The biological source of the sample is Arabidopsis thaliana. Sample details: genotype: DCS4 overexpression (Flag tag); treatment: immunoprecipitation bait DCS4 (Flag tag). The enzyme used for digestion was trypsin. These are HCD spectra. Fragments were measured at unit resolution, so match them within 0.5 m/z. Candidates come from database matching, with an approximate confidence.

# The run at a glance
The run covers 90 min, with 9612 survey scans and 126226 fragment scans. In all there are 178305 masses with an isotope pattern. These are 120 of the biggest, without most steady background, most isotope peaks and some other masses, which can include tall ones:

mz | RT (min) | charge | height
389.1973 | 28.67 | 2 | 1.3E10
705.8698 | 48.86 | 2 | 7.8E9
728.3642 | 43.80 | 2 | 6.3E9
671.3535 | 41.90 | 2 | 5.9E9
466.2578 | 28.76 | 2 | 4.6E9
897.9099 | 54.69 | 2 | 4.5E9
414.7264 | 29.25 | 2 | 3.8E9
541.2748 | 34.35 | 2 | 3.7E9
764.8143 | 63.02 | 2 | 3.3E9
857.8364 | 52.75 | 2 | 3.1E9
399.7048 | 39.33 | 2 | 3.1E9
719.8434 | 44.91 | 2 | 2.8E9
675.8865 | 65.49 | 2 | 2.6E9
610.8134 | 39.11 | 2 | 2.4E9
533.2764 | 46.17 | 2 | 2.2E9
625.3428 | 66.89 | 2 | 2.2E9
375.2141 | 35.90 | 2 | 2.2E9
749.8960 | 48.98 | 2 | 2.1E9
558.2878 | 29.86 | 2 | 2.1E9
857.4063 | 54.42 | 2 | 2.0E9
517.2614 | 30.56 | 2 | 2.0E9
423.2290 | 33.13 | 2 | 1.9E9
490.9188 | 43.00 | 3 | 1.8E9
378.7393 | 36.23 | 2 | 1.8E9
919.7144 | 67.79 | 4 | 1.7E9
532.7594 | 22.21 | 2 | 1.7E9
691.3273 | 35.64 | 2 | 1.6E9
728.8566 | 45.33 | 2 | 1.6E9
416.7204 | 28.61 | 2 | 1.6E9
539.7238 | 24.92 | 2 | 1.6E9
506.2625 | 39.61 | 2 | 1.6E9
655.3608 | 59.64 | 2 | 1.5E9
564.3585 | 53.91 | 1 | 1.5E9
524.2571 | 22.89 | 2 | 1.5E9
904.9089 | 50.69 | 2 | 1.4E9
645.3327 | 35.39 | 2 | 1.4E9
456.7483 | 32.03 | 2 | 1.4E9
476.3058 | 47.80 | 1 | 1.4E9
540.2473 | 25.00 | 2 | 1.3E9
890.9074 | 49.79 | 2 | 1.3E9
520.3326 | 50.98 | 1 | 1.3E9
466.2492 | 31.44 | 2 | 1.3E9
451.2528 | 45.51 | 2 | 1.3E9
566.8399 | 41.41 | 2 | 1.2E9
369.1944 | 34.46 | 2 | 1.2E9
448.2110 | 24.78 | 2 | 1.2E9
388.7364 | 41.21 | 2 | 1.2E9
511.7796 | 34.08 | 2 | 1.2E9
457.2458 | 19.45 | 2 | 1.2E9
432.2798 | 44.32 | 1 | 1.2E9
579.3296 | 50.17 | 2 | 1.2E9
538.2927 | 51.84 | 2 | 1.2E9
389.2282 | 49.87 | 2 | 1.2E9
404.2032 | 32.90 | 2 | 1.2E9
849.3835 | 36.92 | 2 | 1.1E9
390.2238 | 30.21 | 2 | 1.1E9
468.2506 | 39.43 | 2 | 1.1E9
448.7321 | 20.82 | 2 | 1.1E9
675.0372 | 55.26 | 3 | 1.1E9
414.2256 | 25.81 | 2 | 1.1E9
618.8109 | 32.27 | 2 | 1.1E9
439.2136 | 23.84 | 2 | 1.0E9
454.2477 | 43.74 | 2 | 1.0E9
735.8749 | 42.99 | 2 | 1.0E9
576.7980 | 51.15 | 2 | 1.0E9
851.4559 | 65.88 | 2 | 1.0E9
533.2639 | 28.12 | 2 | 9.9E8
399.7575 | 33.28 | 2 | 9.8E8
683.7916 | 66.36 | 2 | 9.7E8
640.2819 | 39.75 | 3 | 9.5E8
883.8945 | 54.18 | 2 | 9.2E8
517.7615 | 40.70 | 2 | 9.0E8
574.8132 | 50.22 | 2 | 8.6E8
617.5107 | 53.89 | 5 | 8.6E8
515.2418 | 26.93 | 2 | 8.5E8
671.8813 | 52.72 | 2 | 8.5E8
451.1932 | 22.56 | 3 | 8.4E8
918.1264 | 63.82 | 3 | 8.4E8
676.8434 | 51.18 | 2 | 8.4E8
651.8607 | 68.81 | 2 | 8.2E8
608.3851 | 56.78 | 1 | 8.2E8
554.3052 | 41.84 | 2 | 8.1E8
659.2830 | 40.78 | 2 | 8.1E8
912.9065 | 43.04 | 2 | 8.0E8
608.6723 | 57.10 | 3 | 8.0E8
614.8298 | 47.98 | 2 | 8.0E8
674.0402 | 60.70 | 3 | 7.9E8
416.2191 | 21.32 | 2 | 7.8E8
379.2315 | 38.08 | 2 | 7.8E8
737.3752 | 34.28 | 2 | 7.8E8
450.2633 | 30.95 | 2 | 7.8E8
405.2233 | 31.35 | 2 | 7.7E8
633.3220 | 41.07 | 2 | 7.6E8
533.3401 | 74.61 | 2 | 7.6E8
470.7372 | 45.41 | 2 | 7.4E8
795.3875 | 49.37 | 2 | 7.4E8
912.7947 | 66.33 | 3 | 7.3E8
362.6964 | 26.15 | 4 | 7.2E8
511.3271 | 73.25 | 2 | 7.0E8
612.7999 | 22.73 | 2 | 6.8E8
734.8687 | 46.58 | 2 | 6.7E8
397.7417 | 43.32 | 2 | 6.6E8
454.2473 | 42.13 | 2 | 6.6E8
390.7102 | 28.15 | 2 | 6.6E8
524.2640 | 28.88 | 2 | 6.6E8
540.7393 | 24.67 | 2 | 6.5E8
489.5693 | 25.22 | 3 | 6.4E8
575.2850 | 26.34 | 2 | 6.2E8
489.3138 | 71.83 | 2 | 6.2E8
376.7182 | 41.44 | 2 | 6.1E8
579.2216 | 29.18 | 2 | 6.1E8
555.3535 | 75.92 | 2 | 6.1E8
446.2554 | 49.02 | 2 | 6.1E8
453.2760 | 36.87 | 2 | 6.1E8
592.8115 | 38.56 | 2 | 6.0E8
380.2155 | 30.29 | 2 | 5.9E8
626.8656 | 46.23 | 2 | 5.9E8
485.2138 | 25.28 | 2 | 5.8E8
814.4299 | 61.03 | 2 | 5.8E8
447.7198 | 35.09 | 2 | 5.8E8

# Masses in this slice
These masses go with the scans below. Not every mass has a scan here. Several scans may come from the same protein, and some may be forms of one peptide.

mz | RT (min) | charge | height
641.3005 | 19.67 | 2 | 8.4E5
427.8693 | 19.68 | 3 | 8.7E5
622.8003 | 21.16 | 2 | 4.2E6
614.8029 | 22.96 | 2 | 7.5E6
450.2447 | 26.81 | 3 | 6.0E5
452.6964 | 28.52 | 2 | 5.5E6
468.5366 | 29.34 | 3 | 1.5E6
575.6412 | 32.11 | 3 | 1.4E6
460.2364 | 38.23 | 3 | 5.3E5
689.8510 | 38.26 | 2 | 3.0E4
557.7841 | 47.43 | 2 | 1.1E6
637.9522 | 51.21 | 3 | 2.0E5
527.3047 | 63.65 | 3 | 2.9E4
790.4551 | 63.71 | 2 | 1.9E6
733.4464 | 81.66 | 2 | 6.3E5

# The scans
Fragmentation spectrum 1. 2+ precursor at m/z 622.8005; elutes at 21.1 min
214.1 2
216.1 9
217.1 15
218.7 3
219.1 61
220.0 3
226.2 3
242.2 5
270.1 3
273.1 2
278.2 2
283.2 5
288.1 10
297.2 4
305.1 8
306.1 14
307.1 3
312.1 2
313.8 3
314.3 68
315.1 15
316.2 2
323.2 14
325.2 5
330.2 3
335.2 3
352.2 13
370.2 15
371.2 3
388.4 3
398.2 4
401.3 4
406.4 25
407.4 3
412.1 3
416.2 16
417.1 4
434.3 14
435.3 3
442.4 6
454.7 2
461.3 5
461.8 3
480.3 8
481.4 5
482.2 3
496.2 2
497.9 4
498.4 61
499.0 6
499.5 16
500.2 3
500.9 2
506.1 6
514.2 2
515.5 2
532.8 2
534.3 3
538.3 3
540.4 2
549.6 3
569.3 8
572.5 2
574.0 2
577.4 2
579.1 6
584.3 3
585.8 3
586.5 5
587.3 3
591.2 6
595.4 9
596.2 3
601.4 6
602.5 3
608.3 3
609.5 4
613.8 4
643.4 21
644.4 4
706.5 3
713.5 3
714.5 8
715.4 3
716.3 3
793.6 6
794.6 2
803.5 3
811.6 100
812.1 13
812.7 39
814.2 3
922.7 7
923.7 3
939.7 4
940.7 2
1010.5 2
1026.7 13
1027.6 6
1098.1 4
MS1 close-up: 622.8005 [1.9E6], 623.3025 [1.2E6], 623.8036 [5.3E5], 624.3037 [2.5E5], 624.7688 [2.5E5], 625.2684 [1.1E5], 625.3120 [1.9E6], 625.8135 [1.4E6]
First choice: M(ox)ASQPAGGSKPPT [confident, 99%]
Protein: Ras-related protein RABD2c (RABD2C, Q9SEH3)
Labelled peaks: y2 at 217.1, y3 at 314.3, y4 at 442.4, y6 at 586.5, y7 at 643.4, y8 at 714.5, y9 at 811.6, y11 at 1026.7, b2 at 219.1, b3 at 306.1, b4 at 434.3, b9 at 803.5, y9-H2O at 793.6, b3-H2O at 288.1, b4-H2O at 416.2, b5-NH3 at 514.2, b6-H2O at 584.3, b11-H2O at 1010.5, a3 at 278.2, y9 2+ or a4 at 406.4, b4 isotope at 435.3, y7 isotope at 644.4, y8 isotope at 715.4, y11 isotope at 1027.6

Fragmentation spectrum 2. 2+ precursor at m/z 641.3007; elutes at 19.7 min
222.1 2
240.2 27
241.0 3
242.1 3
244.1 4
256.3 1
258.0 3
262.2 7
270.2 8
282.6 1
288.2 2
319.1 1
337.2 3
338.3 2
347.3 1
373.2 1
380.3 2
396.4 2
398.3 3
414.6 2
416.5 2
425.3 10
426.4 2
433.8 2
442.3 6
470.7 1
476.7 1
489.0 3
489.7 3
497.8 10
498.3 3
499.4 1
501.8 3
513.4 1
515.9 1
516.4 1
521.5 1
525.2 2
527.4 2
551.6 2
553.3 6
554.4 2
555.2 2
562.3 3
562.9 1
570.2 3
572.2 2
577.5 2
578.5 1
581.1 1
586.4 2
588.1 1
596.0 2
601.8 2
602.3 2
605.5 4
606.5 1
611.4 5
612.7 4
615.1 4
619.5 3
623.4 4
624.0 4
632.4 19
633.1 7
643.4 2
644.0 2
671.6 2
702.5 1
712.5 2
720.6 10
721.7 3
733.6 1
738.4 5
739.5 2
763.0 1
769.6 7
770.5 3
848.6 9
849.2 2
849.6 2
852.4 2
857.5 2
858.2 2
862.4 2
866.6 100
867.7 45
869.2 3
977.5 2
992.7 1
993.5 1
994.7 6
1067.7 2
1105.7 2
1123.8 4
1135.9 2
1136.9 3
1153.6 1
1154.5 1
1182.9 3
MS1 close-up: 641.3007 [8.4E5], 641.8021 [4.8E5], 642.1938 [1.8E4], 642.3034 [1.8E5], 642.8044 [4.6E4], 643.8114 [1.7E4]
First choice: GTEKPGTGEYDK [confident, 99%]
Protein: Peptide methionine sulfoxide reductase B5 (MSRB5, Q9ZS91)
Labelled peaks: y2 at 262.2, y3 at 425.3, y5 at 611.4, y6 at 712.5, y7 at 769.6, y8 at 866.6, y9 at 994.7, y9 2+ at 497.8, y10 at 1123.8, b3 at 288.2, b4 at 416.5, b7 at 671.6, b9 at 857.5, y8-H2O at 848.6, y9-NH3 at 977.5, b3-H2O at 270.2, b4-H2O at 398.3, parent-H2O 2+ at 632.4, y3 isotope at 426.4, y7 isotope at 770.5, y8 isotope at 867.7

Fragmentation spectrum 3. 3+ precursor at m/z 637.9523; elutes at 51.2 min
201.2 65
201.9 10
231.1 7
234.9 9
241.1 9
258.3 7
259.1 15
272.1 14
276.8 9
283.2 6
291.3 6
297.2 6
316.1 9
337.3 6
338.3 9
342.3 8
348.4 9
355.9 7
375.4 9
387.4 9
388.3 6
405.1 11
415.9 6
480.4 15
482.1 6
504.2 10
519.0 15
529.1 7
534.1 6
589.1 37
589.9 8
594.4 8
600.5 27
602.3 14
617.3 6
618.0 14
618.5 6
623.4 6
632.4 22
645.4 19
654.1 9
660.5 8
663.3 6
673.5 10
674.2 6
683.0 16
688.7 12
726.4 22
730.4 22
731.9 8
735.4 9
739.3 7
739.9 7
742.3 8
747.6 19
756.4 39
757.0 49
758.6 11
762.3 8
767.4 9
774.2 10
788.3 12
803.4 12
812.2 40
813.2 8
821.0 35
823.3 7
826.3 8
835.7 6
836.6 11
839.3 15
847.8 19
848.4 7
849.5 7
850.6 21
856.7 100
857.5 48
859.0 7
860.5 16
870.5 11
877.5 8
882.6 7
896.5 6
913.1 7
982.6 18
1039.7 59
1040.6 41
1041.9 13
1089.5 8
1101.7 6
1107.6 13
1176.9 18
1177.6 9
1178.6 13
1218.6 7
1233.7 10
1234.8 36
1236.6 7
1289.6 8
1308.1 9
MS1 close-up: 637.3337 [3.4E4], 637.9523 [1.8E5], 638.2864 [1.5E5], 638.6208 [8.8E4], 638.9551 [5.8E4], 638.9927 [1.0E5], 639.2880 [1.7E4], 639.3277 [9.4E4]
First choice: SLAEFMGHGFTAEEEEK [confident, 99%]
Protein: Cytosolic sulfotransferase 18 (SOT18, Q9C9C9)
Labelled peaks: y5 at 663.3, y8 at 982.6, y9 at 1039.7, y10 2+ at 589.1, y11 at 1233.7, y12 2+ at 683.0, y13 2+ at 756.4, y14 2+ at 821.0, y15 2+ at 856.7, y16 2+ at 913.1, b2 at 201.2, b3 at 272.1, b11 at 1178.6, y2-H2O at 258.3, y5-H2O at 645.4, y14-H2O 2+ at 812.2, parent-H2O 3+ at 632.4, y9 isotope at 1040.6

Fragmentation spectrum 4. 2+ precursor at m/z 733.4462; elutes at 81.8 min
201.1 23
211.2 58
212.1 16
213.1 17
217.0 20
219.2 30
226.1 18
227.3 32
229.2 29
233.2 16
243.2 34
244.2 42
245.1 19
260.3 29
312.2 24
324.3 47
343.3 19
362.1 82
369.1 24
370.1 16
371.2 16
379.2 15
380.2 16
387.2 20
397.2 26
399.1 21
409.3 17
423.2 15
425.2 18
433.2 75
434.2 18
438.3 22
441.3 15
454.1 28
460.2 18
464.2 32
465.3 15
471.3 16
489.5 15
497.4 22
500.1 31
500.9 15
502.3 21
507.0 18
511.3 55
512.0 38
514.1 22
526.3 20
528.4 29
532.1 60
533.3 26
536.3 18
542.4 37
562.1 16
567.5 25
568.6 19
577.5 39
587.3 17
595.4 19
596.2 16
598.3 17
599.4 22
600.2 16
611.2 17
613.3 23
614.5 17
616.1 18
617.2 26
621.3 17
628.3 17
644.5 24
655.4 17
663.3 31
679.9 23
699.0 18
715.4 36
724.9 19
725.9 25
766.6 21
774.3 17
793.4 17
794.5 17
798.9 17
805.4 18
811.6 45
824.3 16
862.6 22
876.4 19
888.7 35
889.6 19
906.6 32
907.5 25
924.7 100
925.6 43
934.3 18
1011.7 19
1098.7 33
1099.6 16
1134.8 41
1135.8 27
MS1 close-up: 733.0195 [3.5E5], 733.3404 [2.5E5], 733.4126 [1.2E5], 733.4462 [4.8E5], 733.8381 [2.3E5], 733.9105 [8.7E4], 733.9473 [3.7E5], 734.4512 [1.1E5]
First choice: LPTISTPTIPILLS [confident, 99%]
Protein: AP-2 complex subunit alpha-1 (ALPHA-ADR, Q8LPL6)
Labelled peaks: y2 at 219.2, y5 at 542.4, y6 at 655.4, b2 at 211.2, b3 at 312.2, b4 at 425.2, b6 at 613.3, b8 at 811.6, b9 at 924.7, b11 at 1134.8, b6-H2O at 595.4, b9-H2O at 906.6, b9 isotope at 925.6, b11 isotope at 1135.8

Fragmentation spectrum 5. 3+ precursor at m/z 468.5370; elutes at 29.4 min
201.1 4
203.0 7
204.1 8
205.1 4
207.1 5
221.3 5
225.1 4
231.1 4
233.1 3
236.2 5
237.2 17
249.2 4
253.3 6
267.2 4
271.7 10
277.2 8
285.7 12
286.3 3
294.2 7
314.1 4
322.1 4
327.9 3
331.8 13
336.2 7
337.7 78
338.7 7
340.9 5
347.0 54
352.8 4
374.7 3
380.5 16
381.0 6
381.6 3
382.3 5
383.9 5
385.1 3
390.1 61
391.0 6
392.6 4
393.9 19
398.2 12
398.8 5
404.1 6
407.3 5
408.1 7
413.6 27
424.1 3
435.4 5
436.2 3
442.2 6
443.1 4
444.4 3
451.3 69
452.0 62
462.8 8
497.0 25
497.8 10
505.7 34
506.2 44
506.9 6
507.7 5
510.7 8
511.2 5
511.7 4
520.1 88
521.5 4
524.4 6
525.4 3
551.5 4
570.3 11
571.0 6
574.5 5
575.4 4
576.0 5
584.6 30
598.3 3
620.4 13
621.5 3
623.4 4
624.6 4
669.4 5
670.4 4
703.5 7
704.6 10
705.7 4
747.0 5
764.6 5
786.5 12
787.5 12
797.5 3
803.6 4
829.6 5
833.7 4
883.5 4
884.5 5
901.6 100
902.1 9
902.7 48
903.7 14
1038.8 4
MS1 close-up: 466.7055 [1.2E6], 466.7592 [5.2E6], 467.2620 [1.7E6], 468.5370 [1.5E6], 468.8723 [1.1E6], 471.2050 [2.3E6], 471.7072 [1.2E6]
First choice: HRFETDDHEAF [confident, 99%]
Protein: hypothetical protein (AT9943_LOCUS1897, A0A7G2DV77)
Labelled peaks: y2 at 237.2, b2 at 294.2, b4 at 570.3, b4 2+ at 285.7, b6 at 786.5, b6 2+ at 393.9, b7 at 901.6, b7 2+ at 451.3, b8 2+ at 520.1, b8 3+ at 347.0, b9 2+ at 584.6, b9 3+ at 390.1, b2-NH3 at 277.2, b8-H2O 2+ at 510.7, parent-H2O 3+ at 462.8

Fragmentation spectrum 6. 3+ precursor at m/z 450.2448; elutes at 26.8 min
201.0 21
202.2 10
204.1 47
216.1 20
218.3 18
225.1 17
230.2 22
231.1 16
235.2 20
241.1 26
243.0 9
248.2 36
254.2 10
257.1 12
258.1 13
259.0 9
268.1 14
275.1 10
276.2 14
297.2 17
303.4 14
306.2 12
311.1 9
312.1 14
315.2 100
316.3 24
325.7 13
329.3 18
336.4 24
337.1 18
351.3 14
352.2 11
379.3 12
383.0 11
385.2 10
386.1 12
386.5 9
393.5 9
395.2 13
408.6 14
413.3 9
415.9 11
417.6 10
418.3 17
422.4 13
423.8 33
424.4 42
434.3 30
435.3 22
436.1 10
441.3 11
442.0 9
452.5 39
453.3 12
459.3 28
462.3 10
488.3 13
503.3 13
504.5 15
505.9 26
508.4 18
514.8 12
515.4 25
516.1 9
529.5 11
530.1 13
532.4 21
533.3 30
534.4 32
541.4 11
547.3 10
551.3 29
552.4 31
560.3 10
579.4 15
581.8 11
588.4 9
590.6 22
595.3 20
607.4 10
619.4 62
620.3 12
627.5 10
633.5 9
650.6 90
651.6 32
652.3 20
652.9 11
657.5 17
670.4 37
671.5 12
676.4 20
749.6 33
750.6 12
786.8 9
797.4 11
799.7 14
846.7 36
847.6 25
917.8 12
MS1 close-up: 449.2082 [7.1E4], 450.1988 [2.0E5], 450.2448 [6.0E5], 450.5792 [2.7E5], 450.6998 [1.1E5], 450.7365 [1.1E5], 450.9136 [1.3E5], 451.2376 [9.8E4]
First choice: SSQEAPVVVHPAK [confident, 99%]
Protein: YTH domain-containing family protein (At3g13060, A0A384LL64)
Labelled peaks: y2 at 218.3, y3 at 315.2, y4 at 452.5, y5 at 551.3, y6 at 650.6, y7 at 749.6, y8 at 846.7, y8 2+ at 423.8, y9 at 917.8, b3 at 303.4, b5 at 503.3, y4-H2O at 434.3, y4 isotope at 453.3, y6 isotope at 651.6, y7 isotope at 750.6

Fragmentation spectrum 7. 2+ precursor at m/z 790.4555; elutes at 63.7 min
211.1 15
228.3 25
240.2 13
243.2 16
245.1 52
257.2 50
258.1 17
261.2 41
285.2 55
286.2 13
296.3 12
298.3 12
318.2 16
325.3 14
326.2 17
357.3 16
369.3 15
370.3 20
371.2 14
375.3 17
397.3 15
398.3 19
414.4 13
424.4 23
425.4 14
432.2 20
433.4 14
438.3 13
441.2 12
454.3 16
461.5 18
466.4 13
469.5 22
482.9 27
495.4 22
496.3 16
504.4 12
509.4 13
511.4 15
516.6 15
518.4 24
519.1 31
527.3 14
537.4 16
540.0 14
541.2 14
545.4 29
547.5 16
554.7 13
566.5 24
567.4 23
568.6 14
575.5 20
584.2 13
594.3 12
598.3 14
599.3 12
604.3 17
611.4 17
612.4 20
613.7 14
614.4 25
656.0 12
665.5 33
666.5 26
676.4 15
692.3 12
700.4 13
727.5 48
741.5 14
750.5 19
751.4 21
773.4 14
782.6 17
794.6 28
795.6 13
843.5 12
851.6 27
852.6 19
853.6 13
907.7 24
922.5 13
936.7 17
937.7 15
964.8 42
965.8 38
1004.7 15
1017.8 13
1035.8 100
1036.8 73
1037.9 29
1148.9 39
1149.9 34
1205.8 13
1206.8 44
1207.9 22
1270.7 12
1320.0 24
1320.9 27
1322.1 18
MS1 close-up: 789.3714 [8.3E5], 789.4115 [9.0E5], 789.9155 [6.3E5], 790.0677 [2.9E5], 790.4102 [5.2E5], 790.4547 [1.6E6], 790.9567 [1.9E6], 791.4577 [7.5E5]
First choice: KPVVAAVEGLALGGGLE [confident, 99%]
Protein: Peroxisomal fatty acid beta-oxidation multifunctional protein AIM1 (AIM1, Q9ZPI6)
Labelled peaks: y2 at 261.2, y3 at 318.2, y4 at 375.3, y5 at 432.2, y6 at 545.4, b3 at 325.3, b4 at 424.4, b5 at 495.4, b6 at 566.5, b7 at 665.5, b8 at 794.6, b9 at 851.6, b10 at 964.8, b11 at 1035.8, b12 at 1148.9, b13 at 1205.8, b15 at 1320.0, y2-H2O at 243.2, y4-H2O at 357.3, b8 isotope at 795.6, b9 isotope at 852.6, b11 isotope at 1036.8, b12 isotope at 1149.9

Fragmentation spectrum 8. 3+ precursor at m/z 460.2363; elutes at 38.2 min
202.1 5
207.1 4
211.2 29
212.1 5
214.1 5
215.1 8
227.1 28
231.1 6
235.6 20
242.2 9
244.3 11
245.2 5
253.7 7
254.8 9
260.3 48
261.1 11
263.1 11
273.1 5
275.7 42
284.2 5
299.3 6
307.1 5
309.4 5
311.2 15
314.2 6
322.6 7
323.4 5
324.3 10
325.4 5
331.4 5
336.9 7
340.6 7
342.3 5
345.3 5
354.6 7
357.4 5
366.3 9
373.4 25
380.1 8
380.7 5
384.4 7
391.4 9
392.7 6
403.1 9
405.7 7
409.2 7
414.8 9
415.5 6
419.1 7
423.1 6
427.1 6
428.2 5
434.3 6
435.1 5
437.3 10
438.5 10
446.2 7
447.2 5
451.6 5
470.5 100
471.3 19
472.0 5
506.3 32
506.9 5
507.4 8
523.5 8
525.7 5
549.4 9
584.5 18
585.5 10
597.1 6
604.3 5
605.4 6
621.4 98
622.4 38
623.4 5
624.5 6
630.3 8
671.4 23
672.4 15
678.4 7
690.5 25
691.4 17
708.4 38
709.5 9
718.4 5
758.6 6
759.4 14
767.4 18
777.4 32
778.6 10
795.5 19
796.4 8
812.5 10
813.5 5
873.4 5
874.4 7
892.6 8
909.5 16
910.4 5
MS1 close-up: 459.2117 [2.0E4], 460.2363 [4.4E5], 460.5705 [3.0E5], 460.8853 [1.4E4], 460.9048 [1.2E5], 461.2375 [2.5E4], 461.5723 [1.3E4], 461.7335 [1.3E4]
First choice: SRFDDSSNPLLK [confident, 99%]
Protein: Cytosolic sulfotransferase 18 (SOT18, Q9C9C9)
Labelled peaks: y2 at 260.3, y3 at 373.4, y4 at 470.5, y5 at 584.5, y6 at 671.4, y7 at 758.6, y7 2+ at 380.1, y8 2+ at 437.3, b2 at 244.3, b3 at 391.4, b4 at 506.3, b5 at 621.4, b5 2+ at 311.2, b6 at 708.4, b7 at 795.5, b8 at 909.5, b5-NH3 at 604.3, b7-H2O at 777.4, y4 isotope at 471.3, b5 isotope at 622.4, b6 isotope at 709.5, b7-H2O isotope at 778.6, b7 isotope at 796.4, b8 isotope at 910.4

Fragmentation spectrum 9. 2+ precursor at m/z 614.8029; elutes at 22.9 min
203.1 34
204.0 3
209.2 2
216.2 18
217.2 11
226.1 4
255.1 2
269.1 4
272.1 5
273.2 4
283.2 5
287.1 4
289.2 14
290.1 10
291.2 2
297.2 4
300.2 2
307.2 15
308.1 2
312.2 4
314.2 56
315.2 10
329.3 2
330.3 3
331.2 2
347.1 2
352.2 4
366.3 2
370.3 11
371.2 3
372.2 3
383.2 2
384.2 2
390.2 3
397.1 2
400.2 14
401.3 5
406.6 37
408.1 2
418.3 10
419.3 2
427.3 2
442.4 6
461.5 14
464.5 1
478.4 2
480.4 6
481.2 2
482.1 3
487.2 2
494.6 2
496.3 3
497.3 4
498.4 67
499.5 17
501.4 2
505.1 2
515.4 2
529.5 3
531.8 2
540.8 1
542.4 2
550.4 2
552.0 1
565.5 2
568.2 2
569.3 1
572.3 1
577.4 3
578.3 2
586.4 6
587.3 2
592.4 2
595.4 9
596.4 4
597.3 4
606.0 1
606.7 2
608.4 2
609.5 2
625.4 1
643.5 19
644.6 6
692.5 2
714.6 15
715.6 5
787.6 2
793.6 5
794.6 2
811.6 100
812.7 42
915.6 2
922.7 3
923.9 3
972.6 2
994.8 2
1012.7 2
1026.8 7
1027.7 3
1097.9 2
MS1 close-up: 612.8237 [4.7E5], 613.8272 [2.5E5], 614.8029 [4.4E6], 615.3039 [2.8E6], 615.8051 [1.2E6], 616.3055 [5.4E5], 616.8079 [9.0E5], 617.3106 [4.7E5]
Compared with scan 1, this peptide measures about 16.00 Da lighter. Recurring here: scan 1's y2, y3, y4, y7, y8 and y9. Moved by the same mass: scan 1's b2 to 203.1, b4 to 418.3.
First choice: MASQPAGGSKPPT [confident, 99%]
Protein: Ras-related protein RABD2c (RABD2C, Q9SEH3)
Labelled peaks: y2 at 217.2, y3 at 314.2, y4 at 442.4, y5 at 529.5, y7 at 643.5, y8 at 714.6, y9 at 811.6, y9 2+ at 406.6, b2 at 203.1, b4 at 418.3, b11 at 1012.7, y9-H2O at 793.6, y10-NH3 at 922.7, y10-H2O 2+ at 461.5, b3-H2O at 272.1, b4-H2O at 400.2, b5-H2O at 497.3, b5-NH3 at 498.4, b4 isotope at 419.3, b5-NH3 isotope at 499.5, y7 isotope at 644.6, y8 isotope at 715.6, y9 isotope at 812.7

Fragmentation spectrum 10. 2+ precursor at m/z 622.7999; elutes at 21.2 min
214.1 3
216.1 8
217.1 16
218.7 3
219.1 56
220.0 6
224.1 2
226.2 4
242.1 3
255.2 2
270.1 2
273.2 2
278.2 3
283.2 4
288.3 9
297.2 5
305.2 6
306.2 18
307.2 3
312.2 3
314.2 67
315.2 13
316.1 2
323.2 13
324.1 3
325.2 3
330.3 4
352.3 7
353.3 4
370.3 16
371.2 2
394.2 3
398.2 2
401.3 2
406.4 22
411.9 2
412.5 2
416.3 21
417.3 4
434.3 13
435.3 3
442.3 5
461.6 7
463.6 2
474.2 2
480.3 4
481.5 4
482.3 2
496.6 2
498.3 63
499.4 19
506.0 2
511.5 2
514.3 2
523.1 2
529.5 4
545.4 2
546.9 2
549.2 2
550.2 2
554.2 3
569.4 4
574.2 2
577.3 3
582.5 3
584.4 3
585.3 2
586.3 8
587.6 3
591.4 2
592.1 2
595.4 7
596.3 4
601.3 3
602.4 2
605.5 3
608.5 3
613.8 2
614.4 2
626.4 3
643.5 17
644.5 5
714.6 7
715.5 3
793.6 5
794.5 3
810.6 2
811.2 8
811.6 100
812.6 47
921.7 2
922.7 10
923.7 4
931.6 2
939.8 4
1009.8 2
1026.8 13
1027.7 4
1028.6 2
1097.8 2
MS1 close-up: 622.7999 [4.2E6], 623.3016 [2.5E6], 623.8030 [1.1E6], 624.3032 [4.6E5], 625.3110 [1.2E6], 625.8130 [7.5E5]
The same precursor as scan 1 and at about the same time. Shared peaks include scan 1's b4, y2, y3, y4, y7, y8, y9 and y11.
First choice: M(ox)ASQPAGGSKPPT [confident, 99%]
Protein: Ras-related protein RABD2c (RABD2C, Q9SEH3)
Labelled peaks: y2 at 217.1, y3 at 314.2, y4 at 442.3, y5 at 529.5, y7 at 643.5, y8 at 714.6, y9 at 811.6, y11 at 1026.8, b2 at 219.1, b3 at 306.2, b4 at 434.3, b10 at 931.6, y7-NH3 at 626.4, y9-H2O at 793.6, y10-NH3 at 922.7, b3-H2O at 288.3, b4-H2O at 416.3, b5-NH3 at 514.3, b6-H2O at 584.4, a3 at 278.2, y9 2+ or a4 at 406.4, b4 isotope at 435.3, y7 isotope at 644.5, y8 isotope at 715.5, y9 isotope at 812.6, y10-NH3 isotope at 923.7, y11 isotope at 1027.7

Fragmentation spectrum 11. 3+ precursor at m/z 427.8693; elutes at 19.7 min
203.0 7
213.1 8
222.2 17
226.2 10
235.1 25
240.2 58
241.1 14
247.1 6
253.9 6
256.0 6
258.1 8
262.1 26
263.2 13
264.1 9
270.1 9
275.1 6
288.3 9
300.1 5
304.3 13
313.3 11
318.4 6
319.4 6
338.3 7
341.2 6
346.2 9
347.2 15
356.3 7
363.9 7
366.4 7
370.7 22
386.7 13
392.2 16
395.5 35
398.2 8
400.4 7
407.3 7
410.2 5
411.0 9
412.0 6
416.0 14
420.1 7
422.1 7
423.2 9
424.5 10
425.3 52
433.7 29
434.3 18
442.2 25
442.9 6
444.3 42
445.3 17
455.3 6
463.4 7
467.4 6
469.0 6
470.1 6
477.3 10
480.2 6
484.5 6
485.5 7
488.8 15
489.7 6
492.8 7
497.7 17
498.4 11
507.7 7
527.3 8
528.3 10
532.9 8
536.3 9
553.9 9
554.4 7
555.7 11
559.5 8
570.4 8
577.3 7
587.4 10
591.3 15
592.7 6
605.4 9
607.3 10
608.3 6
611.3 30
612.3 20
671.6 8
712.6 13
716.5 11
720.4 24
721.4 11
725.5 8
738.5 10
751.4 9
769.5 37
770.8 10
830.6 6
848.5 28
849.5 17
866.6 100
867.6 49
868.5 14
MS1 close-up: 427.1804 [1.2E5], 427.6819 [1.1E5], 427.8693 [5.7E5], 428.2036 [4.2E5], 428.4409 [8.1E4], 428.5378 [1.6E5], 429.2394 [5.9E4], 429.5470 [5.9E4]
Same neutral mass as scan 2, at another charge and at about the same time. Shared peaks include that scan's y2, y3, y5, y7 and y8.
First choice: GTEKPGTGEYDK [confident, 99%]
Protein: Peptide methionine sulfoxide reductase B5 (MSRB5, Q9ZS91)
Labelled peaks: y2 at 262.1, y3 at 425.3, y4 at 554.4, y5 at 611.3, y7 at 769.5, y8 at 866.6, y8 2+ at 433.7, b6 at 570.4, y3-H2O at 407.3, y4-H2O at 536.3, b3-H2O at 270.1, y8 isotope at 867.6

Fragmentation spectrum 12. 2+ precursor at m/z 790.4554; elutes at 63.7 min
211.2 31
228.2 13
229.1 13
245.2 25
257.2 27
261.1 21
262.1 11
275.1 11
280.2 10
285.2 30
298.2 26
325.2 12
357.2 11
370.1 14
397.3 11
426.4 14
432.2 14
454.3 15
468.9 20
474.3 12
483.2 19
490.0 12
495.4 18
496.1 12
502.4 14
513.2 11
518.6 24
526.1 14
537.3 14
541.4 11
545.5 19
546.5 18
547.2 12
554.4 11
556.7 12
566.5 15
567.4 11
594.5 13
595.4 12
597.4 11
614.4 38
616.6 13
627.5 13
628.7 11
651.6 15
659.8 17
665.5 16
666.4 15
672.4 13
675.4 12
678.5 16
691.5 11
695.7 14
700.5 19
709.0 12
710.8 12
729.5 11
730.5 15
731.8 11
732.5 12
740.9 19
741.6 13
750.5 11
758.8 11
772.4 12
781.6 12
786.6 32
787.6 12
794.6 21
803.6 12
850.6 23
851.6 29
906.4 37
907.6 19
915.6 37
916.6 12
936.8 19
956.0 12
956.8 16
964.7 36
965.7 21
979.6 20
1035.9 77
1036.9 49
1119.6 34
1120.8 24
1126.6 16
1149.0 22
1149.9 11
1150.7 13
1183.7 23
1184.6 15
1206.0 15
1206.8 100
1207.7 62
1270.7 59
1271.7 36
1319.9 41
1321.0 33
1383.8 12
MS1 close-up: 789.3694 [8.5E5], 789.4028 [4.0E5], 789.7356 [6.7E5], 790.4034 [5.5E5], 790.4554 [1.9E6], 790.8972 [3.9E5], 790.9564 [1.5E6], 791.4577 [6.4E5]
Same precursor as scan 7 and at about the same time. Recurring here: scan 7's b8, b9, b10, b11, b15, y2, y5 and y6.
First choice: KPVVAAVEGLALGGGLE [confident, 99%]
Protein: Peroxisomal fatty acid beta-oxidation multifunctional protein AIM1 (AIM1, Q9ZPI6)
Labelled peaks: y2 at 261.1, y5 at 432.2, y6 at 545.5, y8 at 729.5, y9 at 786.6, y10 at 915.6, b3 at 325.2, b5 at 495.4, b6 at 566.5, b7 at 665.5, b8 at 794.6, b9 at 851.6, b10 at 964.7, b11 at 1035.9, b15 at 1319.9, parent-H2O 2+ at 781.6, y9 isotope at 787.6, y10 isotope at 916.6, b10 isotope at 965.7, b11 isotope at 1036.9, b15 isotope at 1321.0

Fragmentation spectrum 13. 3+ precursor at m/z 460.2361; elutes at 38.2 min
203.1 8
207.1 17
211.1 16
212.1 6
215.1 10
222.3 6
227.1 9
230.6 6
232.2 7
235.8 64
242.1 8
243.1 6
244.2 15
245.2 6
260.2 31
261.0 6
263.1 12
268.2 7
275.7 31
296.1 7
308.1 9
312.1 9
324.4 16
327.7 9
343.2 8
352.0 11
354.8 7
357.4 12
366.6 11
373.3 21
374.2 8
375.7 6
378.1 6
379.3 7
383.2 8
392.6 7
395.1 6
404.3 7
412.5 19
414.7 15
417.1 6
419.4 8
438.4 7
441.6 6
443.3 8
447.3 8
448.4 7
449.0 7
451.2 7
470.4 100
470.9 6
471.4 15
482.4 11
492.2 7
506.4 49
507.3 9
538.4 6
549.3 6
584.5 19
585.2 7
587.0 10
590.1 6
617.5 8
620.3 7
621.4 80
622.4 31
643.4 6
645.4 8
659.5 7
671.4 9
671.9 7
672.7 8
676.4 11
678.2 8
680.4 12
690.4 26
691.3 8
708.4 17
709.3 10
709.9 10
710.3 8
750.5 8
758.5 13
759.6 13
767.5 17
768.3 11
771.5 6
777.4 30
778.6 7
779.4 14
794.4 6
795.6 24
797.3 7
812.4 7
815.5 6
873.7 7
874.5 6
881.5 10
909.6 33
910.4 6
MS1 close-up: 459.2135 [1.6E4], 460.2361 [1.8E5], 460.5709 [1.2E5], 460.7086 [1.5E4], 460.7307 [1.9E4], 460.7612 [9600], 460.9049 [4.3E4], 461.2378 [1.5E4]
The same precursor as scan 8 and at about the same time. Shared peaks include that scan's b6, b7, b8, y2, y4, y5, y6 and y7.
First choice: SRFDDSSNPLLK [confident, 99%]
Protein: Cytosolic sulfotransferase 18 (SOT18, Q9C9C9)
Labelled peaks: y2 at 260.2, y4 at 470.4, y4 2+ at 235.8, y5 at 584.5, y6 at 671.4, y7 at 758.5, b2 at 244.2, b4 at 506.4, b5 at 621.4, b6 at 708.4, b7 at 795.6, b8 at 909.6, b7-H2O at 777.4, y3 or b3-H2O at 373.3, b4 isotope at 507.3, b5 isotope at 622.4, b6 isotope at 709.3, b7-H2O isotope at 778.6

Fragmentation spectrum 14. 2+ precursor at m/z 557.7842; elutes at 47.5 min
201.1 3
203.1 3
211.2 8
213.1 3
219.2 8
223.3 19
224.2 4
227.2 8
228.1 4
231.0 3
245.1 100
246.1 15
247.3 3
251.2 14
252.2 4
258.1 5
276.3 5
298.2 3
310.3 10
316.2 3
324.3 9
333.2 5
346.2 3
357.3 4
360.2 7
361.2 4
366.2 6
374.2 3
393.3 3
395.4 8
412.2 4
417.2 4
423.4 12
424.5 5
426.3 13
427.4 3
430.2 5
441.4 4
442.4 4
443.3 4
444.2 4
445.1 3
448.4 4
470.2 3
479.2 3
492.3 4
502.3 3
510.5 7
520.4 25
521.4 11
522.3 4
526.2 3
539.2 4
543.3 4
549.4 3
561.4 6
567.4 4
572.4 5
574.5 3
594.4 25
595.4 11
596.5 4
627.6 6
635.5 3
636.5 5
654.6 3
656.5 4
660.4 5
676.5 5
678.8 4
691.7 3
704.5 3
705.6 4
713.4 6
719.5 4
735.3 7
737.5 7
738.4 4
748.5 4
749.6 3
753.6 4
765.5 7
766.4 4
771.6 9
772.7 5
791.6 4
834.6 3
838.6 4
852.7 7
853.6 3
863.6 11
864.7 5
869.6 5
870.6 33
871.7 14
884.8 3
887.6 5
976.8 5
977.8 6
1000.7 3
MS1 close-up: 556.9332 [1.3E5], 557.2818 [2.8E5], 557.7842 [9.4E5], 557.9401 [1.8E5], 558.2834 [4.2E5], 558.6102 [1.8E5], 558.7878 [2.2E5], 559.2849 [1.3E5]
First choice: VPILSGSTDPE [confident, 99%]
Protein: AP-2 complex subunit alpha-1 (ALPHA-ADR, Q8LPL6) (or a close relative)
Labelled peaks: y2 at 245.1, y3 at 360.2, b3 at 310.3, b4 at 423.4, b5 at 510.5, b6 at 567.4, b9 at 870.6, y2-H2O at 227.2, b7-H2O at 636.5, b8-H2O at 737.5, a4 at 395.4, b8-H2O isotope at 738.4, b9 isotope at 871.7

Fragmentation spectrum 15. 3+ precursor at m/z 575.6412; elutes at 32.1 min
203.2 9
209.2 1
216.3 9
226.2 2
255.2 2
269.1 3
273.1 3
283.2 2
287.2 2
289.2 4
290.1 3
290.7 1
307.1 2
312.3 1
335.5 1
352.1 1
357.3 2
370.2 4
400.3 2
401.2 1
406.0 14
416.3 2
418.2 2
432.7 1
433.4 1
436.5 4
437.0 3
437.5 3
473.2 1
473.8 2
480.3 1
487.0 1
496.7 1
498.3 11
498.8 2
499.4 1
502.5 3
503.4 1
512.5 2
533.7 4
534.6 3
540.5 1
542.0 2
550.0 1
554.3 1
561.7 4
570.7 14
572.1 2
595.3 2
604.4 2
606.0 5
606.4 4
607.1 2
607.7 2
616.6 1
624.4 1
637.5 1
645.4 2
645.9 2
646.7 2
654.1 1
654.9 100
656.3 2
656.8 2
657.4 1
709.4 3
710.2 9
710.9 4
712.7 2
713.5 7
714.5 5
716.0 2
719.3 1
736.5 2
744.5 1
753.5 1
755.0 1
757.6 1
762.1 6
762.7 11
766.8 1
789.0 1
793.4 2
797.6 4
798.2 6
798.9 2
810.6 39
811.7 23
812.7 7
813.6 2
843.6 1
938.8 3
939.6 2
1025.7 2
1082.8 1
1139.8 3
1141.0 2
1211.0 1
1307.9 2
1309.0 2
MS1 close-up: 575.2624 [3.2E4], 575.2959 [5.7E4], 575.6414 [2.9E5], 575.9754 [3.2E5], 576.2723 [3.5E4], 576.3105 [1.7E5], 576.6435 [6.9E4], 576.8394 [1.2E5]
Compared with scan 9, this peptide measures about 496.31 Da heavier. The peaks in common include scan 9's b2. Shifted by that mass: scan 9's y2 to 713.5 (y6 here), y3 to 810.6 (y7 here), y4 to 938.8 (y8 here), y5 to 1025.7 (y9 here), y7 to 1139.8 (y11 here).
First choice: MASQPAGGSKPPTVQIR [confident, 99%]
Protein: Ras-related protein RABD2c (RABD2C, Q9SEH3)
Labelled peaks: y6 at 713.5, y6 2+ at 357.3, y7 at 810.6, y7 2+ at 406.0, y8 at 938.8, y9 at 1025.7, y11 at 1139.8, y11 2+ at 570.7, y13 at 1307.9, y13 2+ at 654.9, y15 2+ at 762.1, y16 2+ at 797.6, b2 at 203.2, y7 isotope at 811.7, y11 isotope at 1141.0

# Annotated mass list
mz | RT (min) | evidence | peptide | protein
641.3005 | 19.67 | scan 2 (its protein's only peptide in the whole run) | GTEKPGTGEYDK | MSRB5 (rests on one peptide)
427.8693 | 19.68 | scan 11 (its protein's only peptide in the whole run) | GTEKPGTGEYDK | MSRB5 (rests on one peptide)
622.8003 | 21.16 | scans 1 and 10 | M(ox)ASQPAGGSKPPT | RABD2C
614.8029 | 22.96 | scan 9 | MASQPAGGSKPPT | RABD2C
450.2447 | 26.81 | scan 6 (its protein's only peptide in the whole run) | SSQEAPVVVHPAK | YTH domain-containing family protein (A0A384LL64) (rests on one peptide)
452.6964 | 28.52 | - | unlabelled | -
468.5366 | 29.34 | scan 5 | HRFETDDHEAF | hypothetical protein (A0A7G2DV77)
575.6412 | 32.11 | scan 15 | MASQPAGGSKPPTVQIR | RABD2C
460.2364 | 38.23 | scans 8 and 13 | SRFDDSSNPLLK | SOT18
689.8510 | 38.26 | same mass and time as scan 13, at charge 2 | SRFDDSSNPLLK | SOT18
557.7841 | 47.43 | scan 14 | VPILSGSTDPE | ALPHA-ADR (or a close relative)
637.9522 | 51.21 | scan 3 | SLAEFMGHGFTAEEEEK | SOT18
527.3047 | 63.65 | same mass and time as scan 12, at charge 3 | KPVVAAVEGLALGGGLE | AIM1
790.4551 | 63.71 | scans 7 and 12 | KPVVAAVEGLALGGGLE | AIM1
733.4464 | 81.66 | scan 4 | LPTISTPTIPILLS | ALPHA-ADR

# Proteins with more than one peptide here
- Scans 1, 9, 10 and 15: 2 peptides of Ras-related protein RABD2c (RABD2C, Q9SEH3). These scans cover residues 173-189 of its 202 residues.
- Scans 3, 8 and 13: 2 peptides of Cytosolic sulfotransferase 18 (SOT18, Q9C9C9). These scans cover residues 110-121 and 256-272 of its 350 residues.
- Scans 4 and 14: 2 peptides of AP-2 complex subunit alpha-1 (ALPHA-ADR, Q8LPL6). These scans cover residues 519-532 and 646-656 of its 1012 residues. 1 of the peptides could also come from a close relative.